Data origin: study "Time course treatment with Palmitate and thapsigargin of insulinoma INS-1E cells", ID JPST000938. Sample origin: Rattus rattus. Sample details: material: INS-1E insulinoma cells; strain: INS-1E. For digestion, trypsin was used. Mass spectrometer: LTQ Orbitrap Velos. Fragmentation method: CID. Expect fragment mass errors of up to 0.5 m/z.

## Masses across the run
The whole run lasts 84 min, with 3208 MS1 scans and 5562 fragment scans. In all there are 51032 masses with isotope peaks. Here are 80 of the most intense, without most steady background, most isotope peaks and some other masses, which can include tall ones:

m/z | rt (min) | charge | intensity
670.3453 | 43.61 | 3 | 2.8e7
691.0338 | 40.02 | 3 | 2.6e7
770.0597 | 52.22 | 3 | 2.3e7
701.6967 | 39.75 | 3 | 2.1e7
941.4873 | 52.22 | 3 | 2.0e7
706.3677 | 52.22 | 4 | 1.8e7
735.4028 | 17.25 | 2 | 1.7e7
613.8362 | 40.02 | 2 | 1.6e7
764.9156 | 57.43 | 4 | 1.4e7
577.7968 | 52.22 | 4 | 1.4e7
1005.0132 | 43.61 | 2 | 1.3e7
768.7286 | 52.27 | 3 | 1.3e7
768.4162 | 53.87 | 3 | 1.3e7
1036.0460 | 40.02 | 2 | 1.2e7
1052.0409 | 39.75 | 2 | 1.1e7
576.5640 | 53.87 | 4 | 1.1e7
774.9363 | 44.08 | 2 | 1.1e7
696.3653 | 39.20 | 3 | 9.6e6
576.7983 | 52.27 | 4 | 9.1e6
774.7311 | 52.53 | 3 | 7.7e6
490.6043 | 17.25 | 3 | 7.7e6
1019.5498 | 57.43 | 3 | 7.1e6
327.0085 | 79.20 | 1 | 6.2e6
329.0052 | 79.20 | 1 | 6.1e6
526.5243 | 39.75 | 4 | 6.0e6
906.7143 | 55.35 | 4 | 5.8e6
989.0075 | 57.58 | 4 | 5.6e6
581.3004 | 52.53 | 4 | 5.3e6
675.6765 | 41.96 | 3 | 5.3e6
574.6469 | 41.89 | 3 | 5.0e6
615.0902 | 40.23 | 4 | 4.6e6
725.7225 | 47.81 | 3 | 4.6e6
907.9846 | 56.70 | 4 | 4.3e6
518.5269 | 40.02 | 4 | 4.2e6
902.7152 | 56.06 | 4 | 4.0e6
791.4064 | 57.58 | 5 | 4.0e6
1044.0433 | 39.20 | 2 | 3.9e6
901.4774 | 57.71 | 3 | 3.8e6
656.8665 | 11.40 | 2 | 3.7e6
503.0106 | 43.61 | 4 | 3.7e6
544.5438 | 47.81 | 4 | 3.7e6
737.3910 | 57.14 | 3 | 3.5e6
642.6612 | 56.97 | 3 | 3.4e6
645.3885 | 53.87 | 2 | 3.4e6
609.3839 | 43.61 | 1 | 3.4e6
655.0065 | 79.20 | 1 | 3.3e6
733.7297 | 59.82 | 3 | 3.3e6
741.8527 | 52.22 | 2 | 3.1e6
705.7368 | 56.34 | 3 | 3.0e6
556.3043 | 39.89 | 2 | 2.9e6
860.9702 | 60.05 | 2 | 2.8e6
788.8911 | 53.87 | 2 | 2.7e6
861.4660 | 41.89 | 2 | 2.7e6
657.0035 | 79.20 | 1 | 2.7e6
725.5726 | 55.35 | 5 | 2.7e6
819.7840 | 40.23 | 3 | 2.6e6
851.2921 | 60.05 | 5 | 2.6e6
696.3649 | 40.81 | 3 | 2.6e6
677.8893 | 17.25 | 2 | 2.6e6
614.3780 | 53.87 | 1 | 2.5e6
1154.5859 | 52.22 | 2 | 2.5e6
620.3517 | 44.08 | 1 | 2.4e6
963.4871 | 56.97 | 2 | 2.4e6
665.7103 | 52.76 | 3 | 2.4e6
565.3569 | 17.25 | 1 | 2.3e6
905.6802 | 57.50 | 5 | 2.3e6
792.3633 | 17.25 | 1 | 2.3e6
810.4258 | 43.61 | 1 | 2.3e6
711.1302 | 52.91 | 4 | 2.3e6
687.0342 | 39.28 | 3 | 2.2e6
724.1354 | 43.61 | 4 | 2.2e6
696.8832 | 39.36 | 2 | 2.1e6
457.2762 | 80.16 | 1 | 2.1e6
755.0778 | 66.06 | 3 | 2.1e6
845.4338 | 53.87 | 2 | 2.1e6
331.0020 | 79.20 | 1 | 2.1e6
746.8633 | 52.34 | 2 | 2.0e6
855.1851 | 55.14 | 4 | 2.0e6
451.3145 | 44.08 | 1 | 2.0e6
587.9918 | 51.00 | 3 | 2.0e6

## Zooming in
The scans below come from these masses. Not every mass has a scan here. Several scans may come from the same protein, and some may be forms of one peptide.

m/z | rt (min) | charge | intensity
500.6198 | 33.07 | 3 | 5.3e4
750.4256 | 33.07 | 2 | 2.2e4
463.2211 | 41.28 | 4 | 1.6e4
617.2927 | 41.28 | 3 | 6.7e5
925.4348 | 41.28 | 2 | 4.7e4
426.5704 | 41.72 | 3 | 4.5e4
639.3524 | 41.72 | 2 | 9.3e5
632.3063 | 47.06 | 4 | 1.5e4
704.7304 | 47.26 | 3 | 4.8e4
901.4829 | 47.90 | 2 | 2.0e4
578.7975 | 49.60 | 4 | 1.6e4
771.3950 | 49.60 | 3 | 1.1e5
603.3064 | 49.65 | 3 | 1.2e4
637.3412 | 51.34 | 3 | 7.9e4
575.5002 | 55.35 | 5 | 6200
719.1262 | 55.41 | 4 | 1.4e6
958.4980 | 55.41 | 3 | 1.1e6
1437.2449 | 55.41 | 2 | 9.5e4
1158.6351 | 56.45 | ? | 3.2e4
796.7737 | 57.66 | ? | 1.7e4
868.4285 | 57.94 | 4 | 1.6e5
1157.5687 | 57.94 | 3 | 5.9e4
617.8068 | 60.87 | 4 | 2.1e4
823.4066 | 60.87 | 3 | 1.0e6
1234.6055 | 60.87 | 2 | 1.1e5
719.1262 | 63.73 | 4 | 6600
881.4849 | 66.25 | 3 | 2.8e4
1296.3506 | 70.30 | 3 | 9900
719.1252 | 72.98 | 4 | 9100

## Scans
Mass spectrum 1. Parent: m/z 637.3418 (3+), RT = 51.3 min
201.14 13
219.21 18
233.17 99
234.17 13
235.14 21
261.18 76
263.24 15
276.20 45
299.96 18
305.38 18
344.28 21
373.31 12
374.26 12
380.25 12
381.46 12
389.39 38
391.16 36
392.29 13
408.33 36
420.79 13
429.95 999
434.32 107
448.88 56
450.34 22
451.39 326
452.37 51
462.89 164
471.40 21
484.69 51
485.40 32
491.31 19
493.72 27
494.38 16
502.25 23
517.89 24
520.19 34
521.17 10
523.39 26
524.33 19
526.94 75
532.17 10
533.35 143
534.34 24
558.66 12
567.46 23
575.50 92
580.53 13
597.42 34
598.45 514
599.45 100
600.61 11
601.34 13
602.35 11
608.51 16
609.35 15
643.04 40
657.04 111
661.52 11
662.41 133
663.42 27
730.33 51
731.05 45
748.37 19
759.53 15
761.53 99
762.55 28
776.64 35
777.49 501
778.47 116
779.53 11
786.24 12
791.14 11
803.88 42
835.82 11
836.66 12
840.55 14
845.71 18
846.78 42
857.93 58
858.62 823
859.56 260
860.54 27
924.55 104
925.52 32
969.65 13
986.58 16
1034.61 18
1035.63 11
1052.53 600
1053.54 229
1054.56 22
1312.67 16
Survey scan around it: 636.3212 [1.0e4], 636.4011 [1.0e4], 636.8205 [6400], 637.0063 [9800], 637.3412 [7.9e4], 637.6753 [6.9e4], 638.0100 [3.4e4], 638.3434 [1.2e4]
Potential peptides:
1. [+304.2054]-EVEDFQPYFK[+304.2054] [0.99]
Protein: Peroxiredoxin-like 2A (Prxl2a, Q6AXX6, Rattus norvegicus)
Explained peaks:
y4^2	429.95
b1	434.32
y1	451.39
y1 isotope	452.37
b5^2	462.89
b6-H2O^2	517.89
b6^2	526.94
b2	533.35
b2 isotope	534.34
y6^2	567.46
b7^2	575.50
y2	598.45
y2 isotope	599.45
b8^2	657.04
b3	662.41
b3 isotope	663.42
y3	761.53
y3 isotope	762.55
b4	777.49
b4 isotope	778.47
y4	858.62
y4 isotope	859.56
b5	924.55
b5 isotope	925.52
b6	1052.53
b6 isotope	1053.54

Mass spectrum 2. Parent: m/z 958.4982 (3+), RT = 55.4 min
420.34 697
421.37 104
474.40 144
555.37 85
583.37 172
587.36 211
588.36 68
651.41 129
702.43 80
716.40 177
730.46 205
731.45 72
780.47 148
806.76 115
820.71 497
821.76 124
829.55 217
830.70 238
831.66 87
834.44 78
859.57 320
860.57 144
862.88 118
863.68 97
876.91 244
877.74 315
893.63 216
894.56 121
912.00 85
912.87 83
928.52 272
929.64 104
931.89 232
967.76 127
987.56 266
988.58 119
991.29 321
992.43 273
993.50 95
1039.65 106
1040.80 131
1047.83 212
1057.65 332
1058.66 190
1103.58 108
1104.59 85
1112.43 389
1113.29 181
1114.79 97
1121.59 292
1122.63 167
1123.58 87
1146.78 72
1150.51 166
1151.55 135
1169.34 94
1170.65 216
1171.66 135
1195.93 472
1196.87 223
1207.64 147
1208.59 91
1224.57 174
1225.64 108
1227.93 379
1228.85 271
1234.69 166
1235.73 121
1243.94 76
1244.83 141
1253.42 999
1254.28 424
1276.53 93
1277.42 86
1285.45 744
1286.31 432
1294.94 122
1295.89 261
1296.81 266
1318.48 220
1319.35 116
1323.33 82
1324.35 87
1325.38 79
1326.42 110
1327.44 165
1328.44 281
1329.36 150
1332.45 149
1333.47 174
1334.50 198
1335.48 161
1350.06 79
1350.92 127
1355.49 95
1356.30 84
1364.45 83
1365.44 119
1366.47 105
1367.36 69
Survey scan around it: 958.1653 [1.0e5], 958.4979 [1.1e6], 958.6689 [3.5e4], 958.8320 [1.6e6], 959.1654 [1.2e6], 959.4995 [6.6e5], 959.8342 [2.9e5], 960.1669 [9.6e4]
Potential peptides:
1. [+304.2054]-DYFEQYGK[+304.2054]IEVIEIM[+15.9949]TDR [0.99]
Protein: Heterogeneous nuclear ribonucleoprotein A1 (Hnrnpa1, P04256, Rattus norvegicus)
Explained peaks:
b1	420.34
b1 isotope	421.37
a2	555.37
b2	583.37
y5	651.41
a3	702.43
b3	730.46
b3 isotope	731.45
y6	780.47
b8^2	820.71
y11^2	834.44
b4	859.57
b4 isotope	860.57
y7	893.63
y7 isotope	894.56
b5	987.56
b5 isotope	988.58
b11^2	991.29
b12^2	1047.83
b13^2	1112.43
y9	1121.59
y9 isotope	1122.63
b6	1150.51
b6 isotope	1151.55
b7	1207.64
b7 isotope	1208.59
y17^2	1227.93
y10	1234.69
y10 isotope	1235.73

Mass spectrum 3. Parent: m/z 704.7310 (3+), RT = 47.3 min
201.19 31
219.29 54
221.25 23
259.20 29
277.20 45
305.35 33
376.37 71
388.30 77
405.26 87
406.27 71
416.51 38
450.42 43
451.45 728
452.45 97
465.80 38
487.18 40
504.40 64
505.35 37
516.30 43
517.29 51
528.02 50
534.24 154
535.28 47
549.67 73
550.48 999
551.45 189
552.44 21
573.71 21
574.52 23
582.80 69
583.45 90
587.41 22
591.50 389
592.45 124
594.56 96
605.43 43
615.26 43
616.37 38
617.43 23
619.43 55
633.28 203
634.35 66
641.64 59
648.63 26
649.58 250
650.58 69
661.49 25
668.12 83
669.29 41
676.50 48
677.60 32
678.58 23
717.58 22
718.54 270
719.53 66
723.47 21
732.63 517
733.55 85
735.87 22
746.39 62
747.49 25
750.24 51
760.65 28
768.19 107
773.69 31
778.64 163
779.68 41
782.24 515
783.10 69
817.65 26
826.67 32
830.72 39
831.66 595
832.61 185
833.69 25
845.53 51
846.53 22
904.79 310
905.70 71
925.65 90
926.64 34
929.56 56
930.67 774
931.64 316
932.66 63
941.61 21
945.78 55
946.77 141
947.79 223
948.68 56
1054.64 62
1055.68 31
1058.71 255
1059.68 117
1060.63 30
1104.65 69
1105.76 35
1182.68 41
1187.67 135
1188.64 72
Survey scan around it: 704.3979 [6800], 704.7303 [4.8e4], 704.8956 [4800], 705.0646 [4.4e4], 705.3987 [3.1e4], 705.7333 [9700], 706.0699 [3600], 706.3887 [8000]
Potential peptides:
1. [+304.2054]-AQDVLVQEM[+15.9949]EVVK[+304.2054] [0.99]
Protein: Cell division cycle 5-like protein (Cdc5l, O08837, Rattus norvegicus)
Explained peaks:
b1	376.37
y1	451.45
y1 isotope	452.45
b2	504.40
y6^2	528.02
y2	550.48
y2 isotope	551.45
a3	591.50
b8^2	594.56
b3	619.43
y3	649.58
y3 isotope	650.58
b9^2	668.12
b4	718.54
b4 isotope	719.53
b10^2	732.63
y4	778.64
y4 isotope	779.68
b11^2	782.24
b12^2 or b5	831.66
y5	925.65
y5 isotope	926.64
b6	930.67
b6 isotope	931.64
y6	1054.64
y6 isotope	1055.68
b7	1058.71
b7 isotope	1059.68
y7	1182.68
b8	1187.67
b8 isotope	1188.64

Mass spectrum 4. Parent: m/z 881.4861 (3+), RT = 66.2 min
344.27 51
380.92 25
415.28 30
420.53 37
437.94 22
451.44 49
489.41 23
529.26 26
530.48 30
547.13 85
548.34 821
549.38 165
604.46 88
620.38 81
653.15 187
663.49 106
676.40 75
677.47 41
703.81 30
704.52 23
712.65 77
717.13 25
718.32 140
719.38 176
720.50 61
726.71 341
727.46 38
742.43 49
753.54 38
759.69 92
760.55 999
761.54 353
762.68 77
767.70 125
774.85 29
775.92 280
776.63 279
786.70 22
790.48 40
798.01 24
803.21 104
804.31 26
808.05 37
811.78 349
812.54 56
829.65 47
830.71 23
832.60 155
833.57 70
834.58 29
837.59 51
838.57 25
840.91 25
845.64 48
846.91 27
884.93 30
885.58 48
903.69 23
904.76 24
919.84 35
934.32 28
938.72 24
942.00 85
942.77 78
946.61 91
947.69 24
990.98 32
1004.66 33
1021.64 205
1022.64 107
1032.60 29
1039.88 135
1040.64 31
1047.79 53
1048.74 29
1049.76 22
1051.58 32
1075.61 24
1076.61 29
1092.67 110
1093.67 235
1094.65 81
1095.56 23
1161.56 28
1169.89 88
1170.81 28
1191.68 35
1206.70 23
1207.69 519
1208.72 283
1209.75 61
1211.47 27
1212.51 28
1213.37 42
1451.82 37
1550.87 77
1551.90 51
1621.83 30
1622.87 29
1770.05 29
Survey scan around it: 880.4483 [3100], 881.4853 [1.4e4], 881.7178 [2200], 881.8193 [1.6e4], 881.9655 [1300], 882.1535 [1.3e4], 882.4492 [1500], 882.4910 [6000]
Potential peptides:
1. [+304.2054]-DSIVLNFNPFVAFNPDPK[+304.2054] [0.99]
Protein: a variant or close relative of Carnitine O-palmitoyltransferase 2, mitochondrial (Cpt2, P18886, Rattus norvegicus)
Explained peaks:
y1	451.44
b2-H2O	489.41
y7^2	547.13
y2	548.34
y2 isotope	549.38
b8^2	604.46
b3	620.38
b9^2	653.15
y3	663.49
y10^2	718.32
b4	719.38
b4 isotope	720.50
b10^2	726.71
y4	760.55
y4 isotope	761.54
b11^2 or y11^2	775.92
b12^2	811.78
b5	832.60
b5 isotope	833.57
b14^2	942.00
b6	946.61
b6 isotope	947.69
y6	1021.64
y6 isotope	1022.64
b7-NH3	1076.61
y7	1092.67
b7	1093.67
b7 isotope	1094.65
y8	1191.68
b8	1207.69
b8 isotope	1208.72
b10	1451.82
b11	1550.87
b11 isotope	1551.90

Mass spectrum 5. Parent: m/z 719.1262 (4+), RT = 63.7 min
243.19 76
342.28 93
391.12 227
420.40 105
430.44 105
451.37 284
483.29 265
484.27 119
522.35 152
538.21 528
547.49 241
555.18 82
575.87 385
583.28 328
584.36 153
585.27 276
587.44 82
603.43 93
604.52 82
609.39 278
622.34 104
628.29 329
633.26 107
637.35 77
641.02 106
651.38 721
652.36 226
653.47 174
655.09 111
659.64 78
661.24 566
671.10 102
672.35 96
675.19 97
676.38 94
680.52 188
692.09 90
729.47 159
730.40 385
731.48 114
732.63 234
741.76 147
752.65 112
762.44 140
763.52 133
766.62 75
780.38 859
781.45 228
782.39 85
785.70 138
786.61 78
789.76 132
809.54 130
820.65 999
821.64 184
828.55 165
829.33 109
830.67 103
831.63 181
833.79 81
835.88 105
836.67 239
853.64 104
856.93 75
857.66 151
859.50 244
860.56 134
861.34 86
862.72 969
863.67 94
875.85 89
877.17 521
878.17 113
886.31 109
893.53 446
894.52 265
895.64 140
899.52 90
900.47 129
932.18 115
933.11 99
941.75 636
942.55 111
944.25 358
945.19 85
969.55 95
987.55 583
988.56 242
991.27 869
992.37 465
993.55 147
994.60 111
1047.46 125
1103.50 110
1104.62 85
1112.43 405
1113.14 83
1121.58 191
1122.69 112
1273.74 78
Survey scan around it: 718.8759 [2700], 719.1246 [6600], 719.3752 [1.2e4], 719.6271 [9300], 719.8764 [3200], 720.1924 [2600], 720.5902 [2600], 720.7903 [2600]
The same neutral mass as scan 2, in a different charge state, but 8 min later. The peaks in common include that scan's b5, b8^2, b11^2, b13^2, y5, y6, y7 and y9.
Potential peptides:
1. [+304.2054]-DYFEQYGK[+304.2054]IEVIEIM[+15.9949]TDR [0.99]
Protein: Heterogeneous nuclear ribonucleoprotein A1 (Hnrnpa1, P04256, Rattus norvegicus)
Explained peaks:
y4	538.21
b2	583.28
b2 isotope	584.36
y5	651.38
y5 isotope	652.36
b3	730.40
b3 isotope	731.48
y6	780.38
y6 isotope	781.45
b8^2	820.65
b4	859.50
b4 isotope	860.56
y12^2	862.72
b9^2	877.17
y7	893.53
y7 isotope	894.52
b10^2	941.75
y13^2	944.25
b5	987.55
b5 isotope	988.56
b11^2	991.27
b13^2	1112.43
y9	1121.58
y9 isotope	1122.69

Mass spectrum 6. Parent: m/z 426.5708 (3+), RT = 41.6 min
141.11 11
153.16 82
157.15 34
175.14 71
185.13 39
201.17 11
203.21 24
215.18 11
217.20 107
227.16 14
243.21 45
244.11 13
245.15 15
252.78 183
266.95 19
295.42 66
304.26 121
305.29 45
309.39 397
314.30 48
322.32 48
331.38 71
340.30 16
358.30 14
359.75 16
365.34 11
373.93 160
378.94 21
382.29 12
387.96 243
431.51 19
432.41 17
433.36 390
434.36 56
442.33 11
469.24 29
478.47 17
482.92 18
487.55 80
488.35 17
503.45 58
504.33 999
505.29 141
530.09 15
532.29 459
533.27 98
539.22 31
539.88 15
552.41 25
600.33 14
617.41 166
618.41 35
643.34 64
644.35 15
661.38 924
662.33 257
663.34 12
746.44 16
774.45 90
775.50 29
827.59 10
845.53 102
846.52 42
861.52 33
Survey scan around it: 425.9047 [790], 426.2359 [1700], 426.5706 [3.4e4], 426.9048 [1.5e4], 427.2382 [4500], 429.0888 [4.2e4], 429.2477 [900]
Potential peptides:
1. [+304.2054]-QALEDLER [0.90]
2. [+304.2054]-QAIEDELR [0.05]
Another sequence also explains some of the peaks.
Protein: Kinesin light chain 3 (Klc3, Q68G30, Rattus norvegicus) (or a close relative)
Explained peaks, assuming the first:
y1-H2O	157.15
y1	175.14
b1^2	217.20
b2^2	252.78
y2	304.26
b3^2	309.39
y5-H2O^2	322.32
y5^2	331.38
b4^2	373.93
y6^2	387.96
b1	433.36
b1 isotope	434.36
b2	504.33
b2 isotope	505.29
y4	532.29
y4 isotope	533.27
b7^2	552.41
b3	617.41
b3 isotope	618.41
y5-H2O	643.34
y5-H2O isotope	644.35
y5	661.38
y5 isotope	662.33
y6	774.45
y6 isotope	775.50
y7	845.53
y7 isotope	846.52
b5	861.52

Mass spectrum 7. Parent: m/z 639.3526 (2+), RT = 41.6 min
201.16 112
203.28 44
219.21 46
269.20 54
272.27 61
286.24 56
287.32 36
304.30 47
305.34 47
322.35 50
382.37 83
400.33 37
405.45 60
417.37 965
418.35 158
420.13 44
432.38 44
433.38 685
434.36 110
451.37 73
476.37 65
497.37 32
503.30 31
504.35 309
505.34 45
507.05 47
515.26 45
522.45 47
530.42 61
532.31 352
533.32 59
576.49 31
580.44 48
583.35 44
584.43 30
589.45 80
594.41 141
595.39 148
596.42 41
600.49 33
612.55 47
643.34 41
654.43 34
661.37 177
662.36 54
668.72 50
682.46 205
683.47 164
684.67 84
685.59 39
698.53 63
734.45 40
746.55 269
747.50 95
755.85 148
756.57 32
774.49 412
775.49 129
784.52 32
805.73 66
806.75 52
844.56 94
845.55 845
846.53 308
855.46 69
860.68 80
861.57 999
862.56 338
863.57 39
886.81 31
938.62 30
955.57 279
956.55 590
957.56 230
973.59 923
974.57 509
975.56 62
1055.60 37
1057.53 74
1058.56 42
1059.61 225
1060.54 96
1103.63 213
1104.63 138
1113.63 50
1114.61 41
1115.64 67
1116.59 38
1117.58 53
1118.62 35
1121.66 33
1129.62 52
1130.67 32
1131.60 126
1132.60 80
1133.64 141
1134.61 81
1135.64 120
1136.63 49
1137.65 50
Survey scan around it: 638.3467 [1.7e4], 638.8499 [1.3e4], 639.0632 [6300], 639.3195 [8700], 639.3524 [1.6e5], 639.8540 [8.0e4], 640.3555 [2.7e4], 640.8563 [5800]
The same neutral mass as scan 6, in a different charge state and at about the same time. The peaks in common include that scan's b1, b2, b5, y2, y4, y5, y6 and y7.
Potential peptides:
1. [+304.2054]-QALEDLER [0.99]
Protein: Kinesin light chain 3 (Klc3, Q68G30, Rattus norvegicus) (or a close relative)
Explained peaks:
y2-H2O	286.24
y2	304.30
y3-NH3	400.33
a1	405.45
y3	417.37
y3 isotope	418.35
b1	433.38
b1 isotope	434.36
a2	476.37
b2	504.35
b2 isotope	505.34
y4	532.31
y4 isotope	533.32
a3	589.45
b3-NH3	600.49
y5-H2O	643.34
y5	661.37
y5 isotope	662.36
b4	746.55
b4 isotope	747.50
y6	774.49
y6 isotope	775.49
b5-NH3	844.56
y7	845.55
y7 isotope	846.53
b5	861.57
b5 isotope	862.56
b6-H2O	956.55
b7	1103.63
b7 isotope	1104.63

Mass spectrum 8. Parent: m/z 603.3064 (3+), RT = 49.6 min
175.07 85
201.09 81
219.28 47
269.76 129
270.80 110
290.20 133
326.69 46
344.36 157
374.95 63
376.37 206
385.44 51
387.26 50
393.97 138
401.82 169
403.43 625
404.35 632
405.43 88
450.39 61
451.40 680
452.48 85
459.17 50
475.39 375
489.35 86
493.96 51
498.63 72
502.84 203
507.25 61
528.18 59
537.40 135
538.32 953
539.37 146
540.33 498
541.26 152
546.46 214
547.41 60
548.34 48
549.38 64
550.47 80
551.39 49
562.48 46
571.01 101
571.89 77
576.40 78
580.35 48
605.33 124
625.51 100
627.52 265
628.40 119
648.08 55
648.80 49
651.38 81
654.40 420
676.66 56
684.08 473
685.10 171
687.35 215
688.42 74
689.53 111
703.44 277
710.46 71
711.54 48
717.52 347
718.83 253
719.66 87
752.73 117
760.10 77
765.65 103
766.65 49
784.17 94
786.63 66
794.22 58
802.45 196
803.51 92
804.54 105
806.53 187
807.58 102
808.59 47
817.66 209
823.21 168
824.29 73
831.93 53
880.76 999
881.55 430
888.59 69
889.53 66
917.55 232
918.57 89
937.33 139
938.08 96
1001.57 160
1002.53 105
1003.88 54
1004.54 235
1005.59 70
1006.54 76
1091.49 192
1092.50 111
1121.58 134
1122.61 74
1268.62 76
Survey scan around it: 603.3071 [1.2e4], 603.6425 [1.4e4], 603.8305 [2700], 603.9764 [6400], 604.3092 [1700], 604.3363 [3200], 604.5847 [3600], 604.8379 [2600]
Potential peptides:
1. [+304.2054]-VAELSSDDFHLDR [0.99]
Protein: Golgi apparatus protein 1 (Glg1, Q62638, Rattus norvegicus)
Explained peaks:
y1	175.07
y2	290.20
y5^2	344.36
a1	376.37
y6^2	401.82
y3	403.43
b1	404.35
b1 isotope	405.43
b2	475.39
y8^2	502.84
y4	540.33
y4 isotope	541.26
y9^2	546.46
a3	576.40
y5	687.35
y5 isotope	688.42
a4	689.53
b4	717.52
b11^2	760.10
y6	802.45
y6 isotope	803.51
b5	804.54
b12^2	817.66
y7	917.55
y7 isotope	918.57
y8	1004.54
y8 isotope	1005.59
b7	1006.54
y9	1091.49
y9 isotope	1092.50
b8	1121.58
b8 isotope	1122.61
b9	1268.62

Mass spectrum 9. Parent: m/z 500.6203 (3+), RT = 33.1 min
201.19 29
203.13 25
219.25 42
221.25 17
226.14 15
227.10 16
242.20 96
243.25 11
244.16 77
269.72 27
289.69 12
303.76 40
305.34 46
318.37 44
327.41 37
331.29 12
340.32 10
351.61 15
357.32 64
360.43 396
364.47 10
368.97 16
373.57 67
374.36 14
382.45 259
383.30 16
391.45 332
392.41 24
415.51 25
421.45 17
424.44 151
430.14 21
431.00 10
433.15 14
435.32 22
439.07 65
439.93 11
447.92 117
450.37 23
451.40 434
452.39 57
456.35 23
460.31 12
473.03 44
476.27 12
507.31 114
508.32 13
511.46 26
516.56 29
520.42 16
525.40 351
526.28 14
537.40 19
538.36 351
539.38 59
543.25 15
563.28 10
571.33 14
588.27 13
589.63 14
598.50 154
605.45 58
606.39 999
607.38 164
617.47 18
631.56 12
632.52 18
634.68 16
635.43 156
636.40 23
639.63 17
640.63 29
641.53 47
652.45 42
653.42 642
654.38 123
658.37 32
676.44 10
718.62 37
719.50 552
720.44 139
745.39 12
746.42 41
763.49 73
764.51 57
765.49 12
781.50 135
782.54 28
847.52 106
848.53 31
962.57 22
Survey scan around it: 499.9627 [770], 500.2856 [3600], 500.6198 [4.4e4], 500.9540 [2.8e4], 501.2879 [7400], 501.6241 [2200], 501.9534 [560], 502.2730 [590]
Potential peptides:
1. [+304.2054]-SDVLQDSK[+304.2054] [0.99]
Protein: Mediator of RNA polymerase II transcription subunit 17 (Med17, D4ABU0, Rattus norvegicus)
Explained peaks:
y2^2	269.72
b4^2	360.43
y4-H2O^2	382.45
y4^2	391.45
b5^2	424.44
y5^2	447.92
y1	451.40
y1 isotope	452.39
b2	507.31
b2 isotope	508.32
b7^2	525.40
y2	538.36
y2 isotope	539.38
b3	606.39
b3 isotope	607.38
y3-H2O	635.43
y3	653.42
y3 isotope	654.38
b4	719.50
b4 isotope	720.44
y4-H2O	763.49
y4	781.50
y4 isotope	782.54
b5	847.52
b5 isotope	848.53
b6	962.57

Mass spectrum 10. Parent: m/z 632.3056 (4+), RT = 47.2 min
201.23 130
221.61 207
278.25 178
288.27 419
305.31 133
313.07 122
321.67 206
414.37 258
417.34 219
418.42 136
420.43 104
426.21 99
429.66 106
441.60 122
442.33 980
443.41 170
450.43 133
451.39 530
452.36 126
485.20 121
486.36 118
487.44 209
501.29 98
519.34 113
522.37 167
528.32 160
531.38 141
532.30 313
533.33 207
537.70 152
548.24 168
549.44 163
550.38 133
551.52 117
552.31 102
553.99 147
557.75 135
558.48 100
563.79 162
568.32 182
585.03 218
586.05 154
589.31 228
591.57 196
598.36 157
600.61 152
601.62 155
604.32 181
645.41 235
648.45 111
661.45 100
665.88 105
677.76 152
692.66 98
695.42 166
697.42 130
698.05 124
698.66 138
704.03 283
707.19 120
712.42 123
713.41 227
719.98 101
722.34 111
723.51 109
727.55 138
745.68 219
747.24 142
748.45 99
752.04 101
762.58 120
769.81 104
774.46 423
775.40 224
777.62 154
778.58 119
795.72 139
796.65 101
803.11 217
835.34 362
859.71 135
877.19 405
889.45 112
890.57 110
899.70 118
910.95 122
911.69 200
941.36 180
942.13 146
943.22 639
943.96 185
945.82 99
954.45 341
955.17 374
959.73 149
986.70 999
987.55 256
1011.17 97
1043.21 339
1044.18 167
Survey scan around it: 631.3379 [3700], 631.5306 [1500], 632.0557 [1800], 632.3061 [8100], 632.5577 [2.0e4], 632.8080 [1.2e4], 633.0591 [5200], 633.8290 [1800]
Potential peptides:
1. [+304.2054]-HLSSEDM[+15.9949]FRDVDELDEIR [0.99]
Protein: WW domain binding protein 5 (Predicted), isoform CRA_a (Tceal9, A0A8I5ZNB4, Rattus norvegicus)
Explained peaks:
b2^2	278.25
y2	288.27
a1	414.37
y3	417.34
b1	442.33
b1 isotope	443.41
b6^2	487.44
y4	532.30
y5	645.41
y6	774.46
y6 isotope	775.40
y12^2	777.62
y13^2	835.34
b12^2	877.19
y7	889.45
y14^2	899.70
y15^2	943.22
y16^2	986.70
y17^2	1043.21

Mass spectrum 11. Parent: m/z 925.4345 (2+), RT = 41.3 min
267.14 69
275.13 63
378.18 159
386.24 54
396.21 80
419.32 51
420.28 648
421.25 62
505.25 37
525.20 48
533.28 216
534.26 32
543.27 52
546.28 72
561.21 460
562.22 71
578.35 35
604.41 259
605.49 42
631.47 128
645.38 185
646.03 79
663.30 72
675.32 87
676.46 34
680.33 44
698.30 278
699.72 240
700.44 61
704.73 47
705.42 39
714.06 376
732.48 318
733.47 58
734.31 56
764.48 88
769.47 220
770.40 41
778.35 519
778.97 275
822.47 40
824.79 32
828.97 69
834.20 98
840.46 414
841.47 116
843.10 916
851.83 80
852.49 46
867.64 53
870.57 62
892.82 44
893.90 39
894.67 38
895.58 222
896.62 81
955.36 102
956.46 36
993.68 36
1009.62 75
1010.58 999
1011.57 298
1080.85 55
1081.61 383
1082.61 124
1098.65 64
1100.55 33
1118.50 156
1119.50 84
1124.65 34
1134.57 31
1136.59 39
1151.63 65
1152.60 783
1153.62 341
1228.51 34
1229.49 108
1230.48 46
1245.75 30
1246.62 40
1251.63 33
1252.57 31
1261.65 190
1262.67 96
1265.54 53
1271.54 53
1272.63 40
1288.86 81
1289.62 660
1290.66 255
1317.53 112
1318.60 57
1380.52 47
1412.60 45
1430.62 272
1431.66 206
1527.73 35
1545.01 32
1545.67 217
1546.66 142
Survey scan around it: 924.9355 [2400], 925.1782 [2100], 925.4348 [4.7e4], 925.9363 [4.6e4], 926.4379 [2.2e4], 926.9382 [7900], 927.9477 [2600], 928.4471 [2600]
Potential peptides:
1. [+304.2054]-DLAQYDAAHHEEF [0.99]
Protein: Nucleobindin-1 (Nucb1, Q63083, Rattus norvegicus)
Explained peaks:
b1	420.28
b1 isotope	421.25
b2	533.28
b2 isotope	534.26
y4-H2O	543.27
y4	561.21
y4 isotope	562.22
b3	604.41
b3 isotope	605.49
b9^2	645.38
y5-H2O	680.33
y5	698.30
b10^2	714.06
b4	732.48
b4 isotope	733.47
y6	769.47
y6 isotope	770.40
b11^2	778.35
y7-H2O	822.47
y7	840.46
y7 isotope	841.47
b12^2	843.10
b5	895.58
b5 isotope	896.62
y8	955.36
y8 isotope	956.46
b6	1010.58
b6 isotope	1011.57
b7	1081.61
b7 isotope	1082.61
y9-H2O	1100.55
y9	1118.50
y9 isotope	1119.50
a8	1124.65
b8-H2O	1134.57
b8	1152.60
b8 isotope	1153.62
y10-H2O	1228.51
y10-NH3	1229.49
y10-NH3 isotope	1230.48
y10	1246.62
a9	1261.65
b9	1289.62
b9 isotope	1290.66
y11	1317.53
y11 isotope	1318.60
y12-H2O	1412.60
y12	1430.62
y12 isotope	1431.66

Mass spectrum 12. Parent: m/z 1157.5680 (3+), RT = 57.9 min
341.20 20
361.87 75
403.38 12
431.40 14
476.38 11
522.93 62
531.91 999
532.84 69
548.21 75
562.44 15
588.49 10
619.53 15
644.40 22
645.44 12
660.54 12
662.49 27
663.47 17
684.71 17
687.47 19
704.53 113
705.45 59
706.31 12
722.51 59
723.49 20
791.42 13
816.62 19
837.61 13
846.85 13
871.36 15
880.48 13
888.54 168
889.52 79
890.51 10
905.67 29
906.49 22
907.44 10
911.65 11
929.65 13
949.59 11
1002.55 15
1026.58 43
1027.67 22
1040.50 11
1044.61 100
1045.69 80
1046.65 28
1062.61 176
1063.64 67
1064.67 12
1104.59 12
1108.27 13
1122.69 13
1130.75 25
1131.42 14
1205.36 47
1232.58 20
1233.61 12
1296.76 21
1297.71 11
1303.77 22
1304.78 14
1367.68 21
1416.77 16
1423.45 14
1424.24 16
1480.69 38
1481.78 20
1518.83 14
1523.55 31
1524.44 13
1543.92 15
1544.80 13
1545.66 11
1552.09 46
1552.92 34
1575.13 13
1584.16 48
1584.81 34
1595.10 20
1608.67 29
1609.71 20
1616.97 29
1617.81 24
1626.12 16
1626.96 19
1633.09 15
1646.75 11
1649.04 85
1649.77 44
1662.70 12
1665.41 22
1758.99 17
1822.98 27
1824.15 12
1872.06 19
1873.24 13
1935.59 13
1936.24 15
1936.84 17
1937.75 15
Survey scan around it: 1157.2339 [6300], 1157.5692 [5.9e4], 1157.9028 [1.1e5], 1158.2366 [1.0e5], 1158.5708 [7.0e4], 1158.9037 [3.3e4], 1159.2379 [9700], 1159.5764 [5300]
Potential peptides:
1. [+304.2054]-GSLGM[+15.9949]NC[+57.0215]QQALQTLIQETDPGADYRIDR [0.99]
Protein: Golgi apparatus protein 1 (Glg1, Q62638, Rattus norvegicus)
Explained peaks:
y5^2	361.87
y9^2	531.91
y12^2 or y5-H2O	704.53
y5	722.51
y5 isotope	723.49
y9-H2O	1044.61
y9-H2O isotope	1045.69
y9	1062.61
y9 isotope	1063.64
b19^2	1205.36
b9	1296.76
b9 isotope	1297.71
b10	1367.68
b11	1480.69
b11 isotope	1481.78
b12	1608.67
b12 isotope	1609.71
b27^2	1649.04
b14	1822.98
b14 isotope	1824.15

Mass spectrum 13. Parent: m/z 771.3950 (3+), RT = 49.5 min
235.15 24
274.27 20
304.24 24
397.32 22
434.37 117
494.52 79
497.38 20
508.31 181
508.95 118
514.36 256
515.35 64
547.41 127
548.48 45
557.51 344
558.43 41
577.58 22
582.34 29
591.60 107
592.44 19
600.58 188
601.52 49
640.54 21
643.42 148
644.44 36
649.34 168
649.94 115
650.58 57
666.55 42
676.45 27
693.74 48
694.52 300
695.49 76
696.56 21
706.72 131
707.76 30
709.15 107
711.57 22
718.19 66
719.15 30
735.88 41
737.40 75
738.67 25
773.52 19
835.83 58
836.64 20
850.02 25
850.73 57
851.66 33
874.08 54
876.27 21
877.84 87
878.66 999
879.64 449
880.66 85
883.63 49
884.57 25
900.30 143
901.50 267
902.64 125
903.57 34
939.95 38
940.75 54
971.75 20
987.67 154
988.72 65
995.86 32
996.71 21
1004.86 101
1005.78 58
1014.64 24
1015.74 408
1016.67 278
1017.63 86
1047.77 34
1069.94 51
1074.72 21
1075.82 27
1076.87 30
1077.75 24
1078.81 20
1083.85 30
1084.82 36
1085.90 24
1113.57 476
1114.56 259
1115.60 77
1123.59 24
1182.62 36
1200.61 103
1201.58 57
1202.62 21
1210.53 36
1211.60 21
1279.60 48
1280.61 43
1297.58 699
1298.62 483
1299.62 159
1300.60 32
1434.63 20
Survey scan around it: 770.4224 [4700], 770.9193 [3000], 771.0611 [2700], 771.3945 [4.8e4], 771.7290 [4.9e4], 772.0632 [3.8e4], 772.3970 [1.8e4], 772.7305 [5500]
Potential peptides:
1. [+304.2054]-ELFALHPSPDEEEPIER [0.99]
Protein: Dedicator of cytokinesis 7 (Dock7, A0A8I6ACL2, Rattus norvegicus)
Explained peaks:
y2	304.24
b1	434.37
b6^2	508.31
y8^2	508.95
y4	514.36
y4 isotope	515.35
b2	547.41
b2 isotope	548.48
y9^2	557.51
b8-H2O^2	591.60
b8^2	600.58
y5	643.42
y5 isotope	644.44
y11^2	649.34
a3	666.55
b3-H2O	676.45
b3	694.52
b3 isotope	695.49
b10^2	706.72
b5	878.66
b5 isotope	879.64
b13^2	900.30
y7	901.50
y7 isotope	902.64
a6	987.67
b15^2	1004.86
b6	1015.74
b6 isotope	1016.67
y9	1113.57
y9 isotope	1114.56
y10-H2O	1182.62
y10	1200.61
y10 isotope	1201.58
y11	1297.58
y11 isotope	1298.62
y12	1434.63

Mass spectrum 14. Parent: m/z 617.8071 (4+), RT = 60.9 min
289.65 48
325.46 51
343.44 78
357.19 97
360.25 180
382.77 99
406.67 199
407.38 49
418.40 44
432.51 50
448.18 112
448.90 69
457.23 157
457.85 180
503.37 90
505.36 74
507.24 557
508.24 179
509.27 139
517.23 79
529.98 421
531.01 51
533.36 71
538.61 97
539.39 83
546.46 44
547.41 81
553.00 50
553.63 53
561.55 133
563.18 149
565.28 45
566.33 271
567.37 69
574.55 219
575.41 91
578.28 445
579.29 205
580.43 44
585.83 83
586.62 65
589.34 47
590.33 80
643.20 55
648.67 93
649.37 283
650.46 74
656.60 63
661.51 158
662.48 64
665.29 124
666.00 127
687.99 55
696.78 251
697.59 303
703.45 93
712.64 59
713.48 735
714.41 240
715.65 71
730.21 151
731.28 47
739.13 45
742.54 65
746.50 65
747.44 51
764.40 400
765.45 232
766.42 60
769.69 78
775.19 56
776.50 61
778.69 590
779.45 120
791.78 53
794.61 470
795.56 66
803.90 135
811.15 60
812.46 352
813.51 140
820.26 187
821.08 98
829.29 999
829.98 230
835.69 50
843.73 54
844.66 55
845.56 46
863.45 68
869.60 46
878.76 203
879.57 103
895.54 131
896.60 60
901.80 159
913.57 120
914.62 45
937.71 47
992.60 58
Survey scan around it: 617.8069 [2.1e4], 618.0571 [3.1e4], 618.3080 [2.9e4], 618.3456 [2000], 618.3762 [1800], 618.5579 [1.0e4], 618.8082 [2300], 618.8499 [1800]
Potential peptides:
1. [+304.2054]-GFGFVTYATVEEVDAAM[+15.9949]NAR [0.99]
Protein: Heterogeneous nuclear ribonucleoprotein A1 (Hnrnpa1, P04256, Rattus norvegicus)
Explained peaks:
y3	360.25
y7^2	382.77
y4	507.24
y4 isotope	508.24
y10^2	561.55
b3	566.33
b3 isotope	567.37
y5	578.28
y5 isotope	579.29
y6	649.37
y6 isotope	650.46
y12^2	661.51
y13^2	696.78
b4	713.48
b4 isotope	714.41
y7	764.40
y7 isotope	765.45
y14^2	778.69
b12-H2O^2	794.61
b12^2	803.90
b5	812.46
b5 isotope	813.51
y15^2	829.29
y8	863.45
y16^2	878.76
b6-H2O	895.54
b6-H2O isotope	896.60
b6	913.57
b6 isotope	914.62

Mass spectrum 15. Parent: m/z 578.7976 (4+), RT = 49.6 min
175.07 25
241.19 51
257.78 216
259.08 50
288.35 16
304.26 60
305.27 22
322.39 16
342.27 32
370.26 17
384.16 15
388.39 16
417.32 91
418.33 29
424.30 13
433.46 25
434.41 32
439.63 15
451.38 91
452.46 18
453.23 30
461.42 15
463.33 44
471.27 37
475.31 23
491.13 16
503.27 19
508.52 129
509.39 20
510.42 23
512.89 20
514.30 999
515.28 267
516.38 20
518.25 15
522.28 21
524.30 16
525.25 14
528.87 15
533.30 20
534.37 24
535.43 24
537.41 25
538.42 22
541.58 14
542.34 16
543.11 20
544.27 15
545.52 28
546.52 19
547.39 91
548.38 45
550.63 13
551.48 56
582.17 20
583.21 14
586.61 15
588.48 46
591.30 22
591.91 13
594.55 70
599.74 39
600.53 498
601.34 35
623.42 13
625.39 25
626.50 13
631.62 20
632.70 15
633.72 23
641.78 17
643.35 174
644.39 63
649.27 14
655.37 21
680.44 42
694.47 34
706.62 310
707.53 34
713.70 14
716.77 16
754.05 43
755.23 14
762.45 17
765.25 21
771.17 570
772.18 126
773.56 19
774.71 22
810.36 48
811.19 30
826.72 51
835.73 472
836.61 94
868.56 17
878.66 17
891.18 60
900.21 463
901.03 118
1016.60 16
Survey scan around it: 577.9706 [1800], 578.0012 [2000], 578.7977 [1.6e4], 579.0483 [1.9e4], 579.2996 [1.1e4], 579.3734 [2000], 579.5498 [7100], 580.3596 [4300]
Same neutral mass as scan 13, at another charge and at about the same time. Recurring here: that scan's b2, b3, b8^2, b10^2, b13^2, y2, y4 and y5.
Potential peptides:
1. [+304.2054]-ELFALHPSPDEEEPIER [0.99]
Protein: Dedicator of cytokinesis 7 (Dock7, A0A8I6ACL2, Rattus norvegicus)
Explained peaks:
y1	175.07
y4^2	257.78
y2	304.26
y3	417.32
y3 isotope	418.33
b1	434.41
y7^2	451.38
b6^2 or y8^2	508.52
y4	514.30
y4 isotope	515.28
b2	547.39
b8^2	600.53
y5-H2O	625.39
y5-H2O isotope	626.50
y5	643.35
y5 isotope	644.39
b3	694.47
b10^2	706.62
b11^2	771.17
b12^2	835.73
b13^2	900.21

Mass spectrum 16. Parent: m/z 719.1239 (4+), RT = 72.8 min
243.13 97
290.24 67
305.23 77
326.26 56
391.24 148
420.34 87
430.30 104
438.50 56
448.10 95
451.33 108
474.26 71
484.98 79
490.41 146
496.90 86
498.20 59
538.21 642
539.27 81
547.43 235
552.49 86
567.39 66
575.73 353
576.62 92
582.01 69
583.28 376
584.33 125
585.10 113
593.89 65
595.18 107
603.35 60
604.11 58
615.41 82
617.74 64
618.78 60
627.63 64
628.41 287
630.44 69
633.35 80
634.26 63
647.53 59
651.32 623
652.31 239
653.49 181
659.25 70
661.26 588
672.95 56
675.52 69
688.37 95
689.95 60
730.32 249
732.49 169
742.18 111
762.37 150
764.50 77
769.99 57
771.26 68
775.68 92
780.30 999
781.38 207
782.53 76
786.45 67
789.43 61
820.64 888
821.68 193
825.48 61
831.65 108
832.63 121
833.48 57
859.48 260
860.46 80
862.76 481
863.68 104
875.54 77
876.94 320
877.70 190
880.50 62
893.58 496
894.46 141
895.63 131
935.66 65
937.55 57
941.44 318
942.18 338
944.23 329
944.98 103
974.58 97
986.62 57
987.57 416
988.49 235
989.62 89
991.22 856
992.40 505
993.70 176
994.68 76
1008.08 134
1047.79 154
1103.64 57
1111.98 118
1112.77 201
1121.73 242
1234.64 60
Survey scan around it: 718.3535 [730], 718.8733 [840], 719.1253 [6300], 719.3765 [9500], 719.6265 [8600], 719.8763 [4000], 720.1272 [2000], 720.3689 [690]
Same neutral mass as scan 2, at another charge, but 17 min later. Recurring here: scan 2's b11^2, b12^2, b13^2, y5, y6, y7, y9 and y10.
Potential peptides:
1. [+304.2054]-DYFEQYGK[+304.2054]IEVIEIM[+15.9949]TDR [0.99]
Protein: Heterogeneous nuclear ribonucleoprotein A1 (Hnrnpa1, P04256, Rattus norvegicus)
Explained peaks:
y2	290.24
y5^2	326.26
y3	391.24
b1	420.34
y8^2	496.90
y4	538.21
y4 isotope	539.27
y12^3 or b6^2	575.73
b2	583.28
b2 isotope	584.33
y10^2	617.74
y5-H2O	633.35
y5	651.32
y5 isotope	652.31
b3	730.32
y6-H2O	762.37
y6	780.30
y6 isotope	781.38
b8^2	820.64
b4	859.48
b4 isotope	860.46
y12^2	862.76
b9^2	876.94
y7	893.58
y7 isotope	894.46
b10^2	941.44
y13^2	944.23
y8-H2O	974.58
b5	987.57
b5 isotope	988.49
b11^2	991.22
y14^2	1008.08
b12^2	1047.79
b13^2	1111.98
y9	1121.73
y10	1234.64

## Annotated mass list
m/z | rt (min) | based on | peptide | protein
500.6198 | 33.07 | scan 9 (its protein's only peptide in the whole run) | [+304.2054]-SDVLQDSK[+304.2054] | Med17 (rests on one peptide)
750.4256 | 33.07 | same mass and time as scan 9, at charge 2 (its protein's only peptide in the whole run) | [+304.2054]-SDVLQDSK[+304.2054] | Med17 (rests on one peptide)
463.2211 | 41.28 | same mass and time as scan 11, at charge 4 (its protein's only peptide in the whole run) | [+304.2054]-DLAQYDAAHHEEF | Nucb1 (rests on one peptide)
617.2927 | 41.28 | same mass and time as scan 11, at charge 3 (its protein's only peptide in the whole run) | [+304.2054]-DLAQYDAAHHEEF | Nucb1 (rests on one peptide)
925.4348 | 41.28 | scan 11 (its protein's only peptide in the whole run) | [+304.2054]-DLAQYDAAHHEEF | Nucb1 (rests on one peptide)
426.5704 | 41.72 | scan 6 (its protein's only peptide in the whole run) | [+304.2054]-QALEDLER | Klc3 (or a close relative) (rests on one peptide)
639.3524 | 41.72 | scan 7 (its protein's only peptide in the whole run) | [+304.2054]-QALEDLER | Klc3 (or a close relative) (rests on one peptide)
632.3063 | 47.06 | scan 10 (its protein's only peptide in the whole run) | [+304.2054]-HLSSEDM[+15.9949]FRDVDELDEIR | Tceal9 (rests on one peptide)
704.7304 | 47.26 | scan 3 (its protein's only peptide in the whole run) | [+304.2054]-AQDVLVQEM[+15.9949]EVVK[+304.2054] | Cdc5l (rests on one peptide)
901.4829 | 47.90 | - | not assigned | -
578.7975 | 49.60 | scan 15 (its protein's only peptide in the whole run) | [+304.2054]-ELFALHPSPDEEEPIER | Dock7 (rests on one peptide)
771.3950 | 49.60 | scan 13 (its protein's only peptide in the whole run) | [+304.2054]-ELFALHPSPDEEEPIER | Dock7 (rests on one peptide)
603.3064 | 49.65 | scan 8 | [+304.2054]-VAELSSDDFHLDR | Glg1
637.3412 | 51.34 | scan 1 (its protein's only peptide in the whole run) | [+304.2054]-EVEDFQPYFK[+304.2054] | Prxl2a (rests on one peptide)
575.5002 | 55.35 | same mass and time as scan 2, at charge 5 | [+304.2054]-DYFEQYGK[+304.2054]IEVIEIM[+15.9949]TDR | Hnrnpa1
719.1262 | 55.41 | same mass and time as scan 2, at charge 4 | [+304.2054]-DYFEQYGK[+304.2054]IEVIEIM[+15.9949]TDR | Hnrnpa1
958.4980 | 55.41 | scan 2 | [+304.2054]-DYFEQYGK[+304.2054]IEVIEIM[+15.9949]TDR | Hnrnpa1
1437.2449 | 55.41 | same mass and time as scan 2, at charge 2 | [+304.2054]-DYFEQYGK[+304.2054]IEVIEIM[+15.9949]TDR | Hnrnpa1
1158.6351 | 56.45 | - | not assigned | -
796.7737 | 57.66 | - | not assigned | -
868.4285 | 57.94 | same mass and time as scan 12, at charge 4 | [+304.2054]-GSLGM[+15.9949]NC[+57.0215]QQALQTLIQETDPGADYRIDR | Glg1
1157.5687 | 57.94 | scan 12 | [+304.2054]-GSLGM[+15.9949]NC[+57.0215]QQALQTLIQETDPGADYRIDR | Glg1
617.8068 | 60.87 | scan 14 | [+304.2054]-GFGFVTYATVEEVDAAM[+15.9949]NAR | Hnrnpa1
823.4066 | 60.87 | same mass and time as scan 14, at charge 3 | [+304.2054]-GFGFVTYATVEEVDAAM[+15.9949]NAR | Hnrnpa1
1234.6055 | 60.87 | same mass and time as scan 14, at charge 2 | [+304.2054]-GFGFVTYATVEEVDAAM[+15.9949]NAR | Hnrnpa1
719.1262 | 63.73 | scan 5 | [+304.2054]-DYFEQYGK[+304.2054]IEVIEIM[+15.9949]TDR | Hnrnpa1
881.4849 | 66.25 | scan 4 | [+304.2054]-DSIVLNFNPFVAFNPDPK[+304.2054] | a variant or close relative of Cpt2
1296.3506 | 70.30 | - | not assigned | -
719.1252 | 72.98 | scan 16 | [+304.2054]-DYFEQYGK[+304.2054]IEVIEIM[+15.9949]TDR | Hnrnpa1

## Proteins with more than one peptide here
- Scans 2, 5, 14 and 16: 2 peptides of Heterogeneous nuclear ribonucleoprotein A1 (Hnrnpa1, P04256, Rattus norvegicus). These scans cover residues 56-75 and 123-140 of its 320 residues.
- Scans 8 and 12: 2 peptides of Golgi apparatus protein 1 (Glg1, Q62638, Rattus norvegicus). These scans cover residues 290-302 and 466-493 of its 1171 residues.